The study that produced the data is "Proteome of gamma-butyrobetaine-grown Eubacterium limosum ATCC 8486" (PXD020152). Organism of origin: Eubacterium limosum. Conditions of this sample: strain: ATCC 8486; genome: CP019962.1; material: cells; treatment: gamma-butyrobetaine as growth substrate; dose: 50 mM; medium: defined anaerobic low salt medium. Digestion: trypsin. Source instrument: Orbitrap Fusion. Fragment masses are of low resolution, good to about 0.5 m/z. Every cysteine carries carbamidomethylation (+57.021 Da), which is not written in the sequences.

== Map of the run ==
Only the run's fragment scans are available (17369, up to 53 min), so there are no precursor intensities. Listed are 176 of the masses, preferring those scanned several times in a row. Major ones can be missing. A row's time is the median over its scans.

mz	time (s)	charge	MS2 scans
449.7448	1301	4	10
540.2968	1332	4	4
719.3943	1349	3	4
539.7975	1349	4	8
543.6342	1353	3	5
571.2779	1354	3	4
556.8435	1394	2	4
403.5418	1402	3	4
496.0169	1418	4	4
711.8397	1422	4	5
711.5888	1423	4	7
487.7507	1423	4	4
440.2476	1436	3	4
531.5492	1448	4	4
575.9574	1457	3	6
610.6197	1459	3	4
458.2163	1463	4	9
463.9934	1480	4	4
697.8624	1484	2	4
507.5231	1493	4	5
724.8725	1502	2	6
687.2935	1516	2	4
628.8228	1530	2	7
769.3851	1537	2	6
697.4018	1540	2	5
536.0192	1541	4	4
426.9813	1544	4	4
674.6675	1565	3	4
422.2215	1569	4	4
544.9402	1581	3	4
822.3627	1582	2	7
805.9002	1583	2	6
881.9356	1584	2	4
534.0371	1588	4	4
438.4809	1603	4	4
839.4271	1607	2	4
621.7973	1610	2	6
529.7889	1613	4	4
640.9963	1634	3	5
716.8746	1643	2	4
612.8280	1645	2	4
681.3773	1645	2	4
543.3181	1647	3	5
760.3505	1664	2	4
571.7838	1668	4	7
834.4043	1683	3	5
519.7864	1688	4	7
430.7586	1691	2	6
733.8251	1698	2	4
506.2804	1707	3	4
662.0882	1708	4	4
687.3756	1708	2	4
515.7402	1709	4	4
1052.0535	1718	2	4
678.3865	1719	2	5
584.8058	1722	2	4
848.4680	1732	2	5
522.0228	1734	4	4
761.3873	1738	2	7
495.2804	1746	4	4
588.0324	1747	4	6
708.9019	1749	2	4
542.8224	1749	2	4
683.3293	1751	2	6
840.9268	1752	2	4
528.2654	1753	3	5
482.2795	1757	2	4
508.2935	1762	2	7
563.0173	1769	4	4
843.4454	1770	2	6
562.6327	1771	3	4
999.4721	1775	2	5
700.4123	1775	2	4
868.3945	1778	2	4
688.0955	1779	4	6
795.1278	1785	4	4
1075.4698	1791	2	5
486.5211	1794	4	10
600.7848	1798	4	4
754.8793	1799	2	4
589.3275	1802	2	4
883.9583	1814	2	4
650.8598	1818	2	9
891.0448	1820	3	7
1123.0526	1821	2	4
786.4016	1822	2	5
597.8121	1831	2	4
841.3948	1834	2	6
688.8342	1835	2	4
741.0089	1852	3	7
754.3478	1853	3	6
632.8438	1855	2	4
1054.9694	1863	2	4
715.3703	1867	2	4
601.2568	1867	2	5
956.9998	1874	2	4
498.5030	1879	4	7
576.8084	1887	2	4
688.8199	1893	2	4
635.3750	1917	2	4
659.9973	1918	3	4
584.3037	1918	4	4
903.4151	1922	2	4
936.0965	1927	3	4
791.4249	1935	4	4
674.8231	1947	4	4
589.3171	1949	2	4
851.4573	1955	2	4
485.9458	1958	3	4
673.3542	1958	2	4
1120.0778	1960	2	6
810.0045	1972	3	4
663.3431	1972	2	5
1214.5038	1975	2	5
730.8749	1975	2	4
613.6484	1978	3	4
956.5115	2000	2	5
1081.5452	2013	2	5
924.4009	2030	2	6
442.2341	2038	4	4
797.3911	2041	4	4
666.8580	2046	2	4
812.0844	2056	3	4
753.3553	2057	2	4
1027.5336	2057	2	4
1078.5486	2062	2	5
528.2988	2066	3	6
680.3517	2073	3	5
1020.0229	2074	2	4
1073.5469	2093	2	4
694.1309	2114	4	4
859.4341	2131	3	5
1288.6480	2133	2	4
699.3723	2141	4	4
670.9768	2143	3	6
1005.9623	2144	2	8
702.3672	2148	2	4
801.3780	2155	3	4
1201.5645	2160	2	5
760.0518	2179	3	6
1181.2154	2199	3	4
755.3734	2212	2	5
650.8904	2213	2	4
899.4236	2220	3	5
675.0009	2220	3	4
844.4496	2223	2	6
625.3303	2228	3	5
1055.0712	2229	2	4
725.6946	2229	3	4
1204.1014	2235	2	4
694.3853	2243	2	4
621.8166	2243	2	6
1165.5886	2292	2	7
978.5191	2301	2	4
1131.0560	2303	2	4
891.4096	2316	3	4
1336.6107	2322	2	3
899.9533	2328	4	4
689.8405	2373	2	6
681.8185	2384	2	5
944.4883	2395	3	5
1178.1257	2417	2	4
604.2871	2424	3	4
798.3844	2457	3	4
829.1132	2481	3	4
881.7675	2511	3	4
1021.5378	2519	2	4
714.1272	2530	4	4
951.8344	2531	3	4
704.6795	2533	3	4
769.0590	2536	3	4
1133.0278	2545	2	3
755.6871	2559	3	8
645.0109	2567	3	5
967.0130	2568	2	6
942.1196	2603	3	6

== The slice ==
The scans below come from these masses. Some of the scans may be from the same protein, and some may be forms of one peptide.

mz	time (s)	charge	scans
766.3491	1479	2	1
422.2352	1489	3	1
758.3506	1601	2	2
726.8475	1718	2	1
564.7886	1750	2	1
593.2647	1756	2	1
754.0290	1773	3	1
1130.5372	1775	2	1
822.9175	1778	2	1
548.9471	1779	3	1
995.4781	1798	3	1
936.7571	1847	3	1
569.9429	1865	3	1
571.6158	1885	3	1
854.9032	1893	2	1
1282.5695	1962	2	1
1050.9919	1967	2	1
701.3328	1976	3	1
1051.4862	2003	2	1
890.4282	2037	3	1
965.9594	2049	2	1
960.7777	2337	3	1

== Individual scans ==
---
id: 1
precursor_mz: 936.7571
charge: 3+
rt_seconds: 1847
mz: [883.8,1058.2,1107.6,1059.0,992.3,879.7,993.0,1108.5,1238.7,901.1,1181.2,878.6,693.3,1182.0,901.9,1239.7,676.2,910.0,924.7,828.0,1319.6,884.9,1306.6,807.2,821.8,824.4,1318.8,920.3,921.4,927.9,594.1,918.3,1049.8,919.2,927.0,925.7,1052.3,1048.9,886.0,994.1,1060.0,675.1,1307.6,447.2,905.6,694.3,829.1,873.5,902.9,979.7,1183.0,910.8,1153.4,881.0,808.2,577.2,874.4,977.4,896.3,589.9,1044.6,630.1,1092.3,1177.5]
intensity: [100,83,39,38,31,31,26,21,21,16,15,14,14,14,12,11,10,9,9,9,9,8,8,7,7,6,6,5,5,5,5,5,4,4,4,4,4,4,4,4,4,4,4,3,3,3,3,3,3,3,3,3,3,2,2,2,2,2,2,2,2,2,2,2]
Possible sequences:
1) GNCDFVMLDTGQYETVTSNDAVKDK selected as M+1 - very strong
Labelled peaks:
447.2: b4
594.1: b5
676.2: b6-NH3
693.3: b6
694.3: b6 M+1
824.4: b7
828.0: y15^2
878.6: y16^2
879.7: y23^3
920.3: b8-NH3
977.4: y9
992.3: y18^2
1052.3: b9
1058.2: y19^2
1107.6: y20^2
1153.4: b10
1177.5: y11
1181.2: y21^2
1238.7: y22^2
1306.6: y12
1307.6: y12 M+1
1318.8: y23^2

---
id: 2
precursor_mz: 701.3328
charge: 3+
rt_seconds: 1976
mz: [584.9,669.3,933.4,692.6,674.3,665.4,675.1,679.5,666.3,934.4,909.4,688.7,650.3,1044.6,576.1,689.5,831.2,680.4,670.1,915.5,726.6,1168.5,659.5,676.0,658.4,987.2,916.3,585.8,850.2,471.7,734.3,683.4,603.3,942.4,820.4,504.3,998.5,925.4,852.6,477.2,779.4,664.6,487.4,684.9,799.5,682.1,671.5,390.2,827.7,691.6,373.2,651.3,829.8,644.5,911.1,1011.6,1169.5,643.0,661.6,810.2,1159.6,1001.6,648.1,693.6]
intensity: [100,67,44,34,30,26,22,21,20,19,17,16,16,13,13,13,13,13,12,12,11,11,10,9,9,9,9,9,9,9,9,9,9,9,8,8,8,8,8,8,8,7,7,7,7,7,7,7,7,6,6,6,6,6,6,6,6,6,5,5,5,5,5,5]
Possible sequences:
1) GLLGYNDSLPEYEYNPEK selected as M+1 - very strong
Labelled peaks:
373.2: y3
390.2: y6^2
471.7: y7^2
487.4: y4
504.3: b5
584.9: y9^2
650.3: y5
651.3: y5 M+1
684.9: y11^2
726.6: b13^2
779.4: y6
820.4: b8
909.4: y15^2
925.4: y7-NH3
933.4: b9
934.4: b9 M+1
942.4: y7
1159.6: b11
1168.5: y9
1169.5: y9 M+1

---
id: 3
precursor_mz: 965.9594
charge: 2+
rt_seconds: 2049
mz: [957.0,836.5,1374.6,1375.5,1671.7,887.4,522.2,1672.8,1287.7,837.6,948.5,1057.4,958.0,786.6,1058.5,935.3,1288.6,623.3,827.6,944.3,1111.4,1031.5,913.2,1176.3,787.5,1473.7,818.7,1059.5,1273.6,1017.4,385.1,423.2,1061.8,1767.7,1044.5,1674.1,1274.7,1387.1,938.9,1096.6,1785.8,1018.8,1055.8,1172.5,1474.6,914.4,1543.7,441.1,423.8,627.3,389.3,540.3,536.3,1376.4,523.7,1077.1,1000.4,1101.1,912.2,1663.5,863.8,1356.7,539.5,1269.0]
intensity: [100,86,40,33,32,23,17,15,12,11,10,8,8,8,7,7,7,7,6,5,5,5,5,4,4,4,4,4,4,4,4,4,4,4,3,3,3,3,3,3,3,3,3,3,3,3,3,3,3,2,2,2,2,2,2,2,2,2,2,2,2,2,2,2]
Possible sequences:
1) QMPTVSDDGLTYSFELK - very strong
Labelled peaks:
389.3: y3
441.1: b4-NH3
536.3: y4
540.3: b5-NH3
623.3: y5
627.3: b6-NH3
836.5: y15^2
887.4: y7
913.2: b9-H2O
957.0: parent-H2O^2
1000.4: y8
1044.5: b10
1057.4: y9
1172.5: y10
1287.7: y11
1288.6: y11 M+1
1356.7: y12-H2O
1374.6: y12
1375.5: y12 M+1
1473.7: y13
1474.6: y13 M+1
1671.7: y15 or b15
1767.7: b16-NH3
1785.8: y16-NH3

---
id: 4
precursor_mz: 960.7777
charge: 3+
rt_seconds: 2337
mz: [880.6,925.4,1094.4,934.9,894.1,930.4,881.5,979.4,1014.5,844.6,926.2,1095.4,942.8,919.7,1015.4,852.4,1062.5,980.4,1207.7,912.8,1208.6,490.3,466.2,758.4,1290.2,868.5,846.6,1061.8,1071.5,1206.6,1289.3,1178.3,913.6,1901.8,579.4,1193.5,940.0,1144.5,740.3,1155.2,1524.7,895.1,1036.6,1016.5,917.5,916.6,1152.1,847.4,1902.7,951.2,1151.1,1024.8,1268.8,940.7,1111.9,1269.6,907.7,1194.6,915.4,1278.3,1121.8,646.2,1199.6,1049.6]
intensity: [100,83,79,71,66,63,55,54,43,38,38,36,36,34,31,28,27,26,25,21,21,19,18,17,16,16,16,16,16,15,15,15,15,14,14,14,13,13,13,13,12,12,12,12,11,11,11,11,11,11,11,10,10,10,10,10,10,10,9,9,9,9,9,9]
Possible sequences:
1) SGSLNLSVSNWYTDYVDPDGMIYQR - strong
Labelled peaks:
466.2: y3
490.3: y8^2
579.4: y4
740.3: b8-H2O
758.4: b8
844.6: b15^2
868.5: y14^2
894.1: b16^2
979.4: y8
980.4: y8 M+1
1061.8: y17^2
1094.4: y9
1095.4: y9 M+1
1111.9: y18^2
1155.2: y19^2
1193.5: y10
1194.6: y10 M+1
1268.8: y21^2
1524.7: b14
1901.8: b17
1902.7: b17 M+1

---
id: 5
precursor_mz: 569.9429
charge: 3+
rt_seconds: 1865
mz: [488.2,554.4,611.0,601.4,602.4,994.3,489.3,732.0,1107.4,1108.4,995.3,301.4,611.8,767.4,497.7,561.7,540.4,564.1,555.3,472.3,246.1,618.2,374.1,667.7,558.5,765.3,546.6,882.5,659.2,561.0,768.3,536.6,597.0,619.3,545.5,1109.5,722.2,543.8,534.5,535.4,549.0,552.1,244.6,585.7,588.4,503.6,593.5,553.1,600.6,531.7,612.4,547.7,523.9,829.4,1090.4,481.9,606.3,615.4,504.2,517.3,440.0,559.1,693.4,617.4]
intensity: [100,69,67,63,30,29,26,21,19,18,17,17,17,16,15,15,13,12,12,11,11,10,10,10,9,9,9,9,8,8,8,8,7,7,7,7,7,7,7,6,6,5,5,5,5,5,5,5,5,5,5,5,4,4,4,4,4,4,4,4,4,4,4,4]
Possible sequences:
1) YNNPEFNDLINQAR - very strong
Labelled peaks:
244.6: y4^2
246.1: y2
301.4: y5^2
374.1: y3 or b3-H2O
472.3: y8^2 or b4-NH3
488.2: y4
497.7: b8^2
554.4: b9^2
564.1: parent-H2O^3
601.4: y5
602.4: y5 M+1
611.0: b10^2
618.2: b5
667.7: b11^2
732.0: b12^2
765.3: b6
767.4: b13^2
829.4: y7
994.3: b8
995.3: b8 M+1
1107.4: b9

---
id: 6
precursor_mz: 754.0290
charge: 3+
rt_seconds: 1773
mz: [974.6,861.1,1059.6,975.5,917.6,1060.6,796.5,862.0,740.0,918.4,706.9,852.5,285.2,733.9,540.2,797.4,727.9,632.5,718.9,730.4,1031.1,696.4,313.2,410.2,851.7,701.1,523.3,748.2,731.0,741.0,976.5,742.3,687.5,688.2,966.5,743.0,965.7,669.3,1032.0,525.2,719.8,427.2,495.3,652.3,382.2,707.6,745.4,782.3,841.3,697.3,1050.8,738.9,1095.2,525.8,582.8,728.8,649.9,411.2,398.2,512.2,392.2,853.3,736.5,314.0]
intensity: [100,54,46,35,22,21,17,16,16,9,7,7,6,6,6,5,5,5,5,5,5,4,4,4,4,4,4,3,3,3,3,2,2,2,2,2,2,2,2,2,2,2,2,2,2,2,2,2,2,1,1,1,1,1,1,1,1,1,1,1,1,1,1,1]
Possible sequences:
1) AAGINIELSQVDHAGYNDMNK - very strong
Labelled peaks:
313.2: b4
410.2: b5-NH3
411.2: b5-NH3 M+1
523.3: b6-NH3
540.2: b6
632.5: y11^2
669.3: b7
696.4: y12^2
740.0: y13^2
748.2: parent-H2O^3
796.5: y14^2
861.1: y15^2
917.6: y16^2
974.6: y17^2
1031.1: y18^2
1059.6: y19^2

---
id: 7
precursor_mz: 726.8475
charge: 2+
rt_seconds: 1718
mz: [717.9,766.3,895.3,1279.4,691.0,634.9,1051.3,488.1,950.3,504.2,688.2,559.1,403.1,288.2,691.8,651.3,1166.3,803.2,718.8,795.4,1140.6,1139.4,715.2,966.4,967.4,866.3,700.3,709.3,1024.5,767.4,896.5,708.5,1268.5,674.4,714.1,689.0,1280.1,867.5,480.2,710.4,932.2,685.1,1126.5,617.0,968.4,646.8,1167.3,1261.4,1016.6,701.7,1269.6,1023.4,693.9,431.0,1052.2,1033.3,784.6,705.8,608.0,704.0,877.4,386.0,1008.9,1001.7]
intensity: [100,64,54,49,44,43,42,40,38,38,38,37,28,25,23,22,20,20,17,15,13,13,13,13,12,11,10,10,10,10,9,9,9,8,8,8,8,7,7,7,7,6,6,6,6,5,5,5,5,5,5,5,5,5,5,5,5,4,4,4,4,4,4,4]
Possible sequences:
1) ALEDGTADSLEGFK - very strong
Labelled peaks:
480.2: y4
559.1: a6
634.9: y12^2
717.9: parent-H2O^2
795.4: y7
866.3: y8
867.5: y8 M+1
1024.5: y10
1139.4: y11
1268.5: y12
1269.6: y12 M+1

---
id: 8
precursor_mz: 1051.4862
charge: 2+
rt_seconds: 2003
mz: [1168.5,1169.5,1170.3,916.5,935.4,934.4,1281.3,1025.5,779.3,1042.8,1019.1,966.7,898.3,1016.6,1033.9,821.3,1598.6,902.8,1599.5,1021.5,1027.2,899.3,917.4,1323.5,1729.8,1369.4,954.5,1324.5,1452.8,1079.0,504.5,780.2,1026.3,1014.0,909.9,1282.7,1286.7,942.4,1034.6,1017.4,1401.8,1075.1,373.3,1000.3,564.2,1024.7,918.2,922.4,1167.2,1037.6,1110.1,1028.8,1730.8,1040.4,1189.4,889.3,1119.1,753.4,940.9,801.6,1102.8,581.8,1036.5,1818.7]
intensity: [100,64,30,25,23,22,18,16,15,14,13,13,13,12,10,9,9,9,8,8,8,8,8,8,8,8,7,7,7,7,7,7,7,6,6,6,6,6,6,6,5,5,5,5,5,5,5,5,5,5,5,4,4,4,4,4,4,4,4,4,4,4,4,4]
Possible sequences:
1) GLLGYN[+0.9840]DSLPEYEYNPEK - strong
Labelled peaks:
373.3: y3
779.3: y6
780.2: y6 M+1
821.3: b8
909.9: y15^2
934.4: b9
942.4: y7
966.7: y16^2
1168.5: y9
1169.5: y9 M+1
1323.5: b12
1324.5: b12 M+1
1598.6: y13
1599.5: y13 M+1
1729.8: b15
1730.8: b15 M+1
1818.7: y15

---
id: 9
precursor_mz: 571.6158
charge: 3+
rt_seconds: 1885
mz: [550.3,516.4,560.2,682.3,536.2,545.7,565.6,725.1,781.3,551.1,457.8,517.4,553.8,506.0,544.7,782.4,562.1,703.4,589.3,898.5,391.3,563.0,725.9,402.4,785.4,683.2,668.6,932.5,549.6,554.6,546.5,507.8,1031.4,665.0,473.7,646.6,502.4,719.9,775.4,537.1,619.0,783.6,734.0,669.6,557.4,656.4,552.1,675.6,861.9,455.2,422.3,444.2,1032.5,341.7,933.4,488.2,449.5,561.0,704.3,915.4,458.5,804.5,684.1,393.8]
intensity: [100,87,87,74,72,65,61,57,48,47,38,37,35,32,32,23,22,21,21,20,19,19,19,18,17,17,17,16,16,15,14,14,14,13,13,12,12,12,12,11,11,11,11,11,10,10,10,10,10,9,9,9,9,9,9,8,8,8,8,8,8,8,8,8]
Possible sequences:
1) FVNDLNTQVMEFQK - very strong
Labelled peaks:
341.7: y5^2
391.3: y6^2
393.8: b7-H2O^2
422.3: y3
455.2: y7^2
457.8: b8-H2O^2
506.0: y8^2
516.4: b9^2
565.6: parent-H2O^3
589.3: b5
646.6: b11^2
682.3: y5
683.2: y5 M+1
703.4: b6
704.3: b6 M+1
719.9: b12^2
734.0: y12^2
781.3: y6
782.4: y6 M+1
783.6: y13^2 or b13^2
804.5: b7
915.4: b8-NH3
932.5: b8
933.4: b8 M+1
1031.4: b9
1032.5: b9 M+1

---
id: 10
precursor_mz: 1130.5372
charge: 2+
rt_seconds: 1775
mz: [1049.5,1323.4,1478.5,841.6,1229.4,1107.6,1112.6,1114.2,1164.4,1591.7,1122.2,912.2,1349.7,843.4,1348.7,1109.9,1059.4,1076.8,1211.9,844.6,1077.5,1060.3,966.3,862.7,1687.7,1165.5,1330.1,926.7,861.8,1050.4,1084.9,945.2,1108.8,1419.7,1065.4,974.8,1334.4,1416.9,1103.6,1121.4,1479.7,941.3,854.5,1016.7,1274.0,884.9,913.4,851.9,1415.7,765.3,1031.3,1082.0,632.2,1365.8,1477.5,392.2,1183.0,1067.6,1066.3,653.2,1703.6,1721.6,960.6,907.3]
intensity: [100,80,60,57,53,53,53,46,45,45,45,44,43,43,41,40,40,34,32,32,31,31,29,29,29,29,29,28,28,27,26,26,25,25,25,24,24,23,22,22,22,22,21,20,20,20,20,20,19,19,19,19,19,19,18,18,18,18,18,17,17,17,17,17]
The same neutral mass as scan 6, in a different charge state and at about the same time. Recurring here: that scan's y11^2, y17^2 and y19^2.
Possible sequences:
1) AAGINIELSQVDHAGYNDMNK - very strong
Labelled peaks:
392.2: y3
632.2: y11^2
765.3: b8-NH3
841.6: y7 or a9
912.2: y8
913.4: y8 M+1
974.8: y17^2
1031.3: y18^2 or y9-H2O
1049.5: y9
1050.4: y9 M+1
1059.4: y19^2
1121.4: parent-H2O^2
1164.4: y10
1165.5: y10 M+1
1348.7: b13
1349.7: b13 M+1
1419.7: b14
1478.5: y13
1479.7: y13 M+1
1591.7: y14

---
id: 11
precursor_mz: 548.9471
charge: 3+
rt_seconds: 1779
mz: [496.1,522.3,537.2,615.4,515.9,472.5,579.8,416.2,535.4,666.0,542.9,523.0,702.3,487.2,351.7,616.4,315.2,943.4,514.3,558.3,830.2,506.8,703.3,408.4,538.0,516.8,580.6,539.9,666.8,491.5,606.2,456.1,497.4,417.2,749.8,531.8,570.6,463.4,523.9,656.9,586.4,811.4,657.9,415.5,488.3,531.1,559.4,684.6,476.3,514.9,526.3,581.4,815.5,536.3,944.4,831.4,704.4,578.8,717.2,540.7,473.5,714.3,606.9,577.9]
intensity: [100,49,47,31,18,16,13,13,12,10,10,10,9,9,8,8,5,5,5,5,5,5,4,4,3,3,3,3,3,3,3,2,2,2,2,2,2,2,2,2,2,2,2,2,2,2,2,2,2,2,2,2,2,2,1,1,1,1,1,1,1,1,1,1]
Possible sequences:
1) EALCNELLSGAATPAK - very strong
Labelled peaks:
315.2: y3
351.7: y8^2
408.4: y9^2
416.2: y4
417.2: y4 M+1
456.1: b4-H2O
472.5: b8^2
487.2: y5
488.3: y5 M+1
515.9: b9^2
535.4: b10-H2O^2
542.9: parent-H2O^3
558.3: y6
559.4: y6 M+1
579.8: b11^2
586.4: y12^2
615.4: y7 or b12^2
666.0: b13^2
702.3: y8
703.3: y8 M+1
830.2: b7
831.4: b7 M+1
943.4: b8
944.4: b8 M+1

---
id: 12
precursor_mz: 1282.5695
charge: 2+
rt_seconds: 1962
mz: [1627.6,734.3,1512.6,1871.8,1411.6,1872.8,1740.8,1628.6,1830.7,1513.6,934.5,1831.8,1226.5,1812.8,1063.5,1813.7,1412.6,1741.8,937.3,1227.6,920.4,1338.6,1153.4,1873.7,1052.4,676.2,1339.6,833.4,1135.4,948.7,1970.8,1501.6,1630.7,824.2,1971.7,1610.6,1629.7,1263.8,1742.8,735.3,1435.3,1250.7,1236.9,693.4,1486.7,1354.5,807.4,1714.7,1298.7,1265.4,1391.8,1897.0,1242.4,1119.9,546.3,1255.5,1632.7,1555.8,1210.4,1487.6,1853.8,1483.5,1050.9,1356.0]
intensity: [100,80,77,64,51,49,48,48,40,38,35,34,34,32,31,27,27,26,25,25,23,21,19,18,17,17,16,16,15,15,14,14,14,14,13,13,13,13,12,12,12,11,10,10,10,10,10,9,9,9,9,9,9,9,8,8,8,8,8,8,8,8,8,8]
Possible sequences:
1) GNCDFVMLDTGQYETVTSNDAVK - very strong
Labelled peaks:
546.3: y5
676.2: b6-NH3
734.3: y7
735.3: y7 M+1
824.2: b7
833.4: y8
920.4: b8-NH3
934.5: y9
937.3: b8
1052.4: b9
1063.5: y10
1135.4: b10-H2O
1153.4: b10
1210.4: b11
1226.5: y11
1227.6: y11 M+1
1354.5: y12
1411.6: y13
1412.6: y13 M+1
1483.5: b13-H2O
1501.6: b13
1512.6: y14
1513.6: y14 M+1
1610.6: y15-NH3
1627.6: y15
1628.6: y15 M+1
1740.8: y16
1741.8: y16 M+1
1812.8: b16-H2O
1830.7: b16
1831.8: b16 M+1
1853.8: y17-H2O
1871.8: y17
1872.8: y17 M+1
1970.8: y18
1971.7: y18 M+1

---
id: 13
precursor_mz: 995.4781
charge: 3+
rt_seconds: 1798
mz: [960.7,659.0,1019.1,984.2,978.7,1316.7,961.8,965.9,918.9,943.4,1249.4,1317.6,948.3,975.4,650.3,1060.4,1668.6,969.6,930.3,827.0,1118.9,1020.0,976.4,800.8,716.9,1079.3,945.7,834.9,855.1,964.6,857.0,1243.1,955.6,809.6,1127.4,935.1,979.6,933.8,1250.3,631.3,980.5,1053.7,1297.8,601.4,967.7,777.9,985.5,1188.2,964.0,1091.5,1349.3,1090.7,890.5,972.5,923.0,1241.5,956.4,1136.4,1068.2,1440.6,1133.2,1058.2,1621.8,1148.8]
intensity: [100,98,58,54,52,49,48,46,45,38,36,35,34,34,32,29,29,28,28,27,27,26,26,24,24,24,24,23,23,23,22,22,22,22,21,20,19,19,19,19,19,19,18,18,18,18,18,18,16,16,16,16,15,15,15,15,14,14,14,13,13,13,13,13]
Compared with scan 5, the neutral mass is about 1276.61 Da heavier. The peaks in common include that scan's y5. Moved by the same mass, divided by the ion's charge: scan 5's b8^2 to 1136.4 (b20^2 here), b10^2 to 1249.4 (b22^2 here).
Possible sequences:
1) MSATTTQQVSNKYNNPEFNDLINQAR - very strong
Labelled peaks:
601.4: y5
659.0: y11^2
777.9: b14^2
834.9: b15^2
918.9: y15^2
923.0: y24^3
930.3: b9-H2O
943.4: y8
948.3: b9
975.4: y16^2
1019.1: y17^2
1090.7: y9
1136.4: b20^2
1249.4: b22^2
1297.8: y22^2
1316.7: y11
1317.6: y11 M+1
1440.6: b13
1668.6: b15

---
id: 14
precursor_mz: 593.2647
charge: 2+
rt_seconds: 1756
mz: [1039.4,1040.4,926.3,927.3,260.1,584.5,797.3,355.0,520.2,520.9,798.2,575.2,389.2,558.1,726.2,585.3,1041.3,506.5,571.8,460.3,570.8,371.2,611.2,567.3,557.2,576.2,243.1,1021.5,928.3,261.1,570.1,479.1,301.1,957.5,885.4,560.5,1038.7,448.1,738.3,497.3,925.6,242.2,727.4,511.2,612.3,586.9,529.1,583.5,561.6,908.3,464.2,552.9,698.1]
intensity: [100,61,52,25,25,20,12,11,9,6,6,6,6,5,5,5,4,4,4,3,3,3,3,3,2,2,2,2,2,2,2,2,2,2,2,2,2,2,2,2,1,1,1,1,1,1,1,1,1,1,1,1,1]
Possible sequences:
1) YHFYDAELQ - very strong
Labelled peaks:
243.1: y2-NH3
260.1: y2
371.2: y3-H2O
389.2: y3
460.3: y4
520.2: b8^2
557.2: y5-H2O
558.1: y5-NH3
575.2: y5
576.2: y5 M+1
584.5: parent-H2O^2
611.2: b4
612.3: b4 M+1
726.2: b5
727.4: b5 M+1
797.3: b6
798.2: b6 M+1
926.3: b7
927.3: b7 M+1
1021.5: b8-H2O
1039.4: b8
1040.4: b8 M+1

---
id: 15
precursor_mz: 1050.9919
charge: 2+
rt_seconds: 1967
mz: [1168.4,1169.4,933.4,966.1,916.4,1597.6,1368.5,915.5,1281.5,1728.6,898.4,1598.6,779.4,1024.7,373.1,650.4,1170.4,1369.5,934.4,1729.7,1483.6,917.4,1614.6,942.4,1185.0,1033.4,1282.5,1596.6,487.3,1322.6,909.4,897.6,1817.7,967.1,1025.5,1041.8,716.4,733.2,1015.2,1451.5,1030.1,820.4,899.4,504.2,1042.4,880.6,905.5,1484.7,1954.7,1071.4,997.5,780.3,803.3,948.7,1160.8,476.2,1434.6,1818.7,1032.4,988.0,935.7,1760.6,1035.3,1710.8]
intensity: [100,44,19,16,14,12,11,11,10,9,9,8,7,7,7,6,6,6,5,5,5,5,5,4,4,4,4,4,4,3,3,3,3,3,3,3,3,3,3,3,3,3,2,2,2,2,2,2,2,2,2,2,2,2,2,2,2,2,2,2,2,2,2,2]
Relative to scan 8, this peptide measures about 0.99 Da lighter. Shared peaks include scan 8's y3, y6, y7, y9 and y15^2.
Possible sequences:
1) GLLGYNDSLPEYEYNPEK - very strong
Labelled peaks:
373.1: y3
487.3: y4
504.2: b5
650.4: y5
716.4: b7-NH3
733.2: b7
779.4: y6
780.3: y6 M+1
803.3: b8-NH3
820.4: b8
909.4: y15^2
915.5: b9-H2O
916.4: b9-NH3
917.4: b9-NH3 M+1
933.4: b9
934.4: b9 M+1
942.4: y7
966.1: y16^2
1071.4: y8
1168.4: y9
1169.4: y9 M+1
1281.5: y10
1282.5: y10 M+1
1322.6: b12
1368.5: y11
1369.5: y11 M+1
1434.6: b13-NH3
1451.5: b13
1483.6: y12
1484.7: y12 M+1
1596.6: b14-H2O
1597.6: y13
1598.6: y13 M+1
1614.6: b14
1710.8: b15-H2O
1728.6: b15
1729.7: b15 M+1
1817.7: y15
1818.7: y15 M+1
1954.7: b17

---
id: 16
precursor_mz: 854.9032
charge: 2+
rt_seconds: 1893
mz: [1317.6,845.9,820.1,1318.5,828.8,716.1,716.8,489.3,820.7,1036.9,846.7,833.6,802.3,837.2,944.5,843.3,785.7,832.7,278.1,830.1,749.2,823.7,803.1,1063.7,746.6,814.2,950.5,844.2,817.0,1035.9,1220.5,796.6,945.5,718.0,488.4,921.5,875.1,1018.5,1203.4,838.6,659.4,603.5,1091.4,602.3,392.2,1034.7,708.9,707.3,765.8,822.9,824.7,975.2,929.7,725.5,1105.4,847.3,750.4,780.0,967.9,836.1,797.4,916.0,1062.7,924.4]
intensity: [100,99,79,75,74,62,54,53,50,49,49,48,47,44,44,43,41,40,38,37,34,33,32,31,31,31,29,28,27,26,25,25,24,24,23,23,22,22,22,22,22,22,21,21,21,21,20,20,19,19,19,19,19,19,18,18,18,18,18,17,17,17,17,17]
Possible sequences:
1) YNNPEFNDLIN[+0.9840]QAR - moderate
2) YNNPEFNDLINQ[+0.9840]AR - very weak
The site of the modification is ambiguous.
Labelled peaks for the first candidate:
278.1: b2
392.2: b3
489.3: y4
602.3: y5
659.4: y11^2
716.8: y12^2
845.9: parent-H2O^2
944.5: y8
945.5: y8 M+1
1091.4: y9
1220.5: y10 or b10
1317.6: y11
1318.5: y11 M+1

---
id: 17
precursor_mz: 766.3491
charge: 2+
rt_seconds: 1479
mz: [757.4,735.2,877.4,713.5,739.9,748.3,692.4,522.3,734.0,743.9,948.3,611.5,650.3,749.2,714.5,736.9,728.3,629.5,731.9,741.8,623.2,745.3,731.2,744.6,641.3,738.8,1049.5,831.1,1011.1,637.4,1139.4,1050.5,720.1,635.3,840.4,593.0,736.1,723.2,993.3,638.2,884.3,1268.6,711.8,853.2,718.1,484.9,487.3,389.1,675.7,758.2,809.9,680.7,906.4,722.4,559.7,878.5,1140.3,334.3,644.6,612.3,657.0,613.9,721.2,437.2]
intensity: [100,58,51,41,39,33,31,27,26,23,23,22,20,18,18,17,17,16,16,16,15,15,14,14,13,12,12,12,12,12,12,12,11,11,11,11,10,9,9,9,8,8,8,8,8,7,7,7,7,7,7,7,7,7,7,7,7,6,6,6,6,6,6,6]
Possible sequences:
1) MTSYTAGQGIEM[+15.9949]AR - very strong
Labelled peaks:
522.3: y4
635.3: y5
637.4: b6-H2O
650.3: y12^2
692.4: y6
757.4: parent-H2O^2
840.4: b8
877.4: y8
878.5: y8 M+1
948.3: y9
1049.5: y10
1139.4: b11
1140.3: b11 M+1
1268.6: b12-H2O

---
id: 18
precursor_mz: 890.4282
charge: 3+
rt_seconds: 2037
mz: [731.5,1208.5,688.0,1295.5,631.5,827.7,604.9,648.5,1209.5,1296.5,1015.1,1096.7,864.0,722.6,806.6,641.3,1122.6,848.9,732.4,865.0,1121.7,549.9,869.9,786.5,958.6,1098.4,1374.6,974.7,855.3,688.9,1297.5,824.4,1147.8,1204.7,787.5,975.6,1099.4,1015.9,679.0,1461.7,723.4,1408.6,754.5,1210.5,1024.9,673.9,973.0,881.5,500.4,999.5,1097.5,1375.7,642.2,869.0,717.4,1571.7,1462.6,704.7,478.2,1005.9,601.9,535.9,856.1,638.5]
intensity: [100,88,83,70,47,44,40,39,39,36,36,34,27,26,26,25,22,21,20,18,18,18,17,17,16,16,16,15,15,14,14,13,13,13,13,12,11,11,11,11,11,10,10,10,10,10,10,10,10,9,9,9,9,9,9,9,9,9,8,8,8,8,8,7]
Possible sequences:
1) M[+15.9949]HSFNPVGLVYLSPNNEIYTDSR - strong
Labelled peaks:
478.2: y4
500.4: b9^2
549.9: b10^2
604.9: y10^2
631.5: b11^2
641.3: y5
642.2: y5 M+1
648.5: y11^2
679.0: b12-H2O^2
688.0: b12^2
704.7: y12^2
722.6: b13-H2O^2
731.5: b13^2
754.5: y6
786.5: y13^2
958.6: b17^2
999.5: b9
1005.9: b18-H2O^2
1015.1: b18^2
1096.7: b19^2
1098.4: b10
1099.4: b10 M+1
1204.7: b21^2
1208.5: y10
1209.5: y10 M+1
1295.5: y11
1296.5: y11 M+1
1374.6: b12
1375.7: b12 M+1
1408.6: y12
1461.7: b13
1462.6: b13 M+1
1571.7: y13

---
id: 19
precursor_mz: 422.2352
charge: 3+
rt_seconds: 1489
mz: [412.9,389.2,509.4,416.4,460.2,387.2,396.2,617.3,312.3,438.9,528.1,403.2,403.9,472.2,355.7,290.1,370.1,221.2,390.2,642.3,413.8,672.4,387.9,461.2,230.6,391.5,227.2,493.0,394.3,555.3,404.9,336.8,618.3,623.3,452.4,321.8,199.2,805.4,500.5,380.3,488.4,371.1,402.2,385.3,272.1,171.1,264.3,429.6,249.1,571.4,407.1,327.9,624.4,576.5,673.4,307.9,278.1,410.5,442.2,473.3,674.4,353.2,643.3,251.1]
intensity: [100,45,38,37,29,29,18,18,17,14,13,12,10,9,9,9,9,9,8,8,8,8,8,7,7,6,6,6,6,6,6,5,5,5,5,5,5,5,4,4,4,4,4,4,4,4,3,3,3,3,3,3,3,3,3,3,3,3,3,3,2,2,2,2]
Possible sequences:
1) IKEALSYAVDR - very strong
Labelled peaks:
290.1: y2
312.3: y5^2
355.7: y6^2
389.2: y3
390.2: y3 M+1
403.2: b7^2 or y7-H2O^2
416.4: parent-H2O^3
438.9: b8^2 or y8-H2O^2
460.2: y4
461.2: y4 M+1
555.3: b5
623.3: y5
642.3: b6
643.3: b6 M+1

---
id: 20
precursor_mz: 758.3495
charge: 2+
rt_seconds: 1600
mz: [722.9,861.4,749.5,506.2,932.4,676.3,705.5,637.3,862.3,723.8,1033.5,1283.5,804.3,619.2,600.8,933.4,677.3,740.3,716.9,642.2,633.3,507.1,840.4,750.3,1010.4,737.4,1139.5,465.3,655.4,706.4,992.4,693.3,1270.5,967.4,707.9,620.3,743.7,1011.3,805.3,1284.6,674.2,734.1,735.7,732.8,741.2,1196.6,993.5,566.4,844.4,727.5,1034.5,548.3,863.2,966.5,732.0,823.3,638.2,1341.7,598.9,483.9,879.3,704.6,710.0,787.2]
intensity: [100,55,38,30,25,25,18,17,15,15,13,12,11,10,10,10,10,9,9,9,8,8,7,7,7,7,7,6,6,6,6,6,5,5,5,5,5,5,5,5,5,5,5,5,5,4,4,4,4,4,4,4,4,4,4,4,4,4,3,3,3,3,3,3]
Compared with scan 17, the neutral mass is about 16.00 Da lighter. The peaks in common include scan 17's b8 and b11. Shifted by that mass: scan 17's y4 to 506.2, y5 to 619.2, y6 to 676.3, y8 to 861.4, y9 to 932.4.
Possible sequences:
1) MTSYTAGQGIEMAR - very strong
Labelled peaks:
465.3: b4-H2O
506.2: y4
507.1: y4 M+1
619.2: y5
620.3: y5 M+1
633.3: y12-H2O^2
637.3: b6-H2O
642.2: y12^2
676.3: y6
677.3: y6 M+1
749.5: parent-H2O^2
804.3: y7
805.3: y7 M+1
823.3: b8-NH3
840.4: b8
844.4: y8-NH3
861.4: y8
862.3: y8 M+1
879.3: b9-H2O
932.4: y9
933.4: y9 M+1
992.4: b10-H2O
1010.4: b10
1011.3: b10 M+1
1033.5: y10
1034.5: y10 M+1
1139.5: b11
1196.6: y11
1270.5: b12
1283.5: y12
1284.6: y12 M+1
1341.7: b13

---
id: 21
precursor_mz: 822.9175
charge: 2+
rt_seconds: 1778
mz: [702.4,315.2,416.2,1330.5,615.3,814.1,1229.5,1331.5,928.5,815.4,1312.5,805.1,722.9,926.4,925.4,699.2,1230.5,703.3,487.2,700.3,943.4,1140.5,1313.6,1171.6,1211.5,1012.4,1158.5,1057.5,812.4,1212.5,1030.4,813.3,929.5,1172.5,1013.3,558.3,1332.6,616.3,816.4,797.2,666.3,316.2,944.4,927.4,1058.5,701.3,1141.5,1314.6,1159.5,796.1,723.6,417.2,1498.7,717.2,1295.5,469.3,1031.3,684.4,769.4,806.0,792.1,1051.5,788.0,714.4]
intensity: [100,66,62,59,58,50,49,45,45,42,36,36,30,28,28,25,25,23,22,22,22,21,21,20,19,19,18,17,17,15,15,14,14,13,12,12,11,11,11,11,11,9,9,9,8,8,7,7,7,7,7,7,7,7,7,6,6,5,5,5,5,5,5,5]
The same neutral mass as scan 11, in a different charge state and at about the same time. Shared peaks include that scan's b8, y3, y4, y5, y6 and y8.
Possible sequences:
1) EALCNELLSGAATPAK - very strong
Labelled peaks:
315.2: y3
416.2: y4
417.2: y4 M+1
469.3: y5-H2O
487.2: y5
558.3: y6
615.3: y7
616.3: y7 M+1
666.3: y13^2
684.4: y8-H2O
699.2: b6-H2O
702.4: y8
703.3: y8 M+1
717.2: b6
722.9: y14^2
812.4: b7-H2O
814.1: parent-H2O^2
815.4: y9
816.4: y9 M+1
925.4: b8-H2O
926.4: b8-NH3
927.4: b8-NH3 M+1
928.5: y10
929.5: y10 M+1
943.4: b8
944.4: b8 M+1
1012.4: b9-H2O
1013.3: b9-H2O M+1
1030.4: b9
1031.3: b9 M+1
1057.5: y11
1058.5: y11 M+1
1140.5: b11-H2O
1158.5: b11
1159.5: b11 M+1
1171.6: y12
1172.5: y12 M+1
1211.5: b12-H2O
1229.5: b12
1230.5: b12 M+1
1312.5: b13-H2O
1330.5: b13
1498.7: b15

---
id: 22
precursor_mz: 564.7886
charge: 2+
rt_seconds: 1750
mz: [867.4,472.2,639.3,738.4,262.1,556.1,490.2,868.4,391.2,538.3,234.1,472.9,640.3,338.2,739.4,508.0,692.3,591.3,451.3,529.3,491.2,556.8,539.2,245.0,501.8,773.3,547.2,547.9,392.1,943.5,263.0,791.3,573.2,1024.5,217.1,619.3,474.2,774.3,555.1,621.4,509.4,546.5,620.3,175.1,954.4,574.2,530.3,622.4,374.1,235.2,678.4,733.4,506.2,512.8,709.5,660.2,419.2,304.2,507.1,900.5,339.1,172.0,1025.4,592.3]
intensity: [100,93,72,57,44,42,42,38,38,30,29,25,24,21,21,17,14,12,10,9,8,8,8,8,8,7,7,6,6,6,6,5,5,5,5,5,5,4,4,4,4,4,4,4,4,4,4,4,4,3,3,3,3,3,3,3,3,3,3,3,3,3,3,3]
Possible sequences:
1) NFEVTSIYR - very strong
Labelled peaks:
175.1: y1
234.1: a2
245.0: b2-NH3
262.1: b2
338.2: y2
374.1: b3-NH3
391.2: b3
392.1: b3 M+1
451.3: y3
472.2: b4-H2O
490.2: b4
491.2: b4 M+1
508.0: y8^2
538.3: y4
539.2: y4 M+1
556.1: parent-H2O^2
573.2: b5-H2O
591.3: b5
592.3: b5 M+1
639.3: y5
640.3: y5 M+1
660.2: b6-H2O
678.4: b6
738.4: y6
739.4: y6 M+1
773.3: b7-H2O
791.3: b7
867.4: y7
868.4: y7 M+1
954.4: b8

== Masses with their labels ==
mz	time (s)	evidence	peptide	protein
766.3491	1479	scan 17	MTSYTAGQGIEM[+15.9949]AR	Solute-binding protein family 5 domain-containing protein (A0AAC9QU12)
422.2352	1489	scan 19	IKEALSYAVDR	Solute-binding protein family 5 domain-containing protein (A0AAC9QU12)
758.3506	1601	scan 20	MTSYTAGQGIEMAR	Solute-binding protein family 5 domain-containing protein (A0AAC9QU12)
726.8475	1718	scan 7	ALEDGTADSLEGFK	Solute-binding protein family 5 domain-containing protein (A0AAC9QU12)
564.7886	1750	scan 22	NFEVTSIYR	Solute-binding protein family 5 domain-containing protein (A0AAC9QU12)
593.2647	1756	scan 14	YHFYDAELQ	Solute-binding protein family 5 domain-containing protein (A0AAC9QU12)
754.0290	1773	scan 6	AAGINIELSQVDHAGYNDMNK	Solute-binding protein family 5 domain-containing protein (A0AAC9QU12)
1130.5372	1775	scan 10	AAGINIELSQVDHAGYNDMNK	Solute-binding protein family 5 domain-containing protein (A0AAC9QU12)
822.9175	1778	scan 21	EALCNELLSGAATPAK	Solute-binding protein family 5 domain-containing protein (A0AAC9QU12)
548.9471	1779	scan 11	EALCNELLSGAATPAK	Solute-binding protein family 5 domain-containing protein (A0AAC9QU12)
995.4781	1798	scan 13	MSATTTQQVSNKYNNPEFNDLINQAR	Solute-binding protein family 5 domain-containing protein (A0AAC9QU12)
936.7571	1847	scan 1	GNCDFVMLDTGQYETVTSNDAVKDK selected as M+1	Solute-binding protein family 5 domain-containing protein (A0AAC9QU12)
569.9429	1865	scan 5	YNNPEFNDLINQAR	Solute-binding protein family 5 domain-containing protein (A0AAC9QU12)
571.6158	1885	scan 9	FVNDLNTQVMEFQK	Solute-binding protein family 5 domain-containing protein (A0AAC9QU12)
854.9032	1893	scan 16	YNNPEFNDLIN[+0.9840]QAR (site uncertain)	Solute-binding protein family 5 domain-containing protein (A0AAC9QU12)
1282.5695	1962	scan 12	GNCDFVMLDTGQYETVTSNDAVK	Solute-binding protein family 5 domain-containing protein (A0AAC9QU12)
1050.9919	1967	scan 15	GLLGYNDSLPEYEYNPEK	Solute-binding protein family 5 domain-containing protein (A0AAC9QU12)
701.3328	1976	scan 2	GLLGYNDSLPEYEYNPEK selected as M+1	Solute-binding protein family 5 domain-containing protein (A0AAC9QU12)
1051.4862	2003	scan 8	GLLGYN[+0.9840]DSLPEYEYNPEK	Solute-binding protein family 5 domain-containing protein (A0AAC9QU12)
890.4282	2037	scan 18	M[+15.9949]HSFNPVGLVYLSPNNEIYTDSR	Solute-binding protein family 5 domain-containing protein (A0AAC9QU12)
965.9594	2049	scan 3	QMPTVSDDGLTYSFELK	Solute-binding protein family 5 domain-containing protein (A0AAC9QU12)
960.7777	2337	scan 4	SGSLNLSVSNWYTDYVDPDGMIYQR	Solute-binding protein family 5 domain-containing protein (A0AAC9QU12)

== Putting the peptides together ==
- Scans 1, 2, 3, 4, 5, 6, 7, 8, 9, 10, 11, 12, 13, 14, 15, 16, 17, 18, 19, 20, 21 and 22: 16 peptides of Solute-binding protein family 5 domain-containing protein (B2M23_08295, A0AAC9QU12). These scans cover residues 85-101, 142-155, 210-223, 241-329, 335-352, 392-463 and 507-524 of its 524 residues.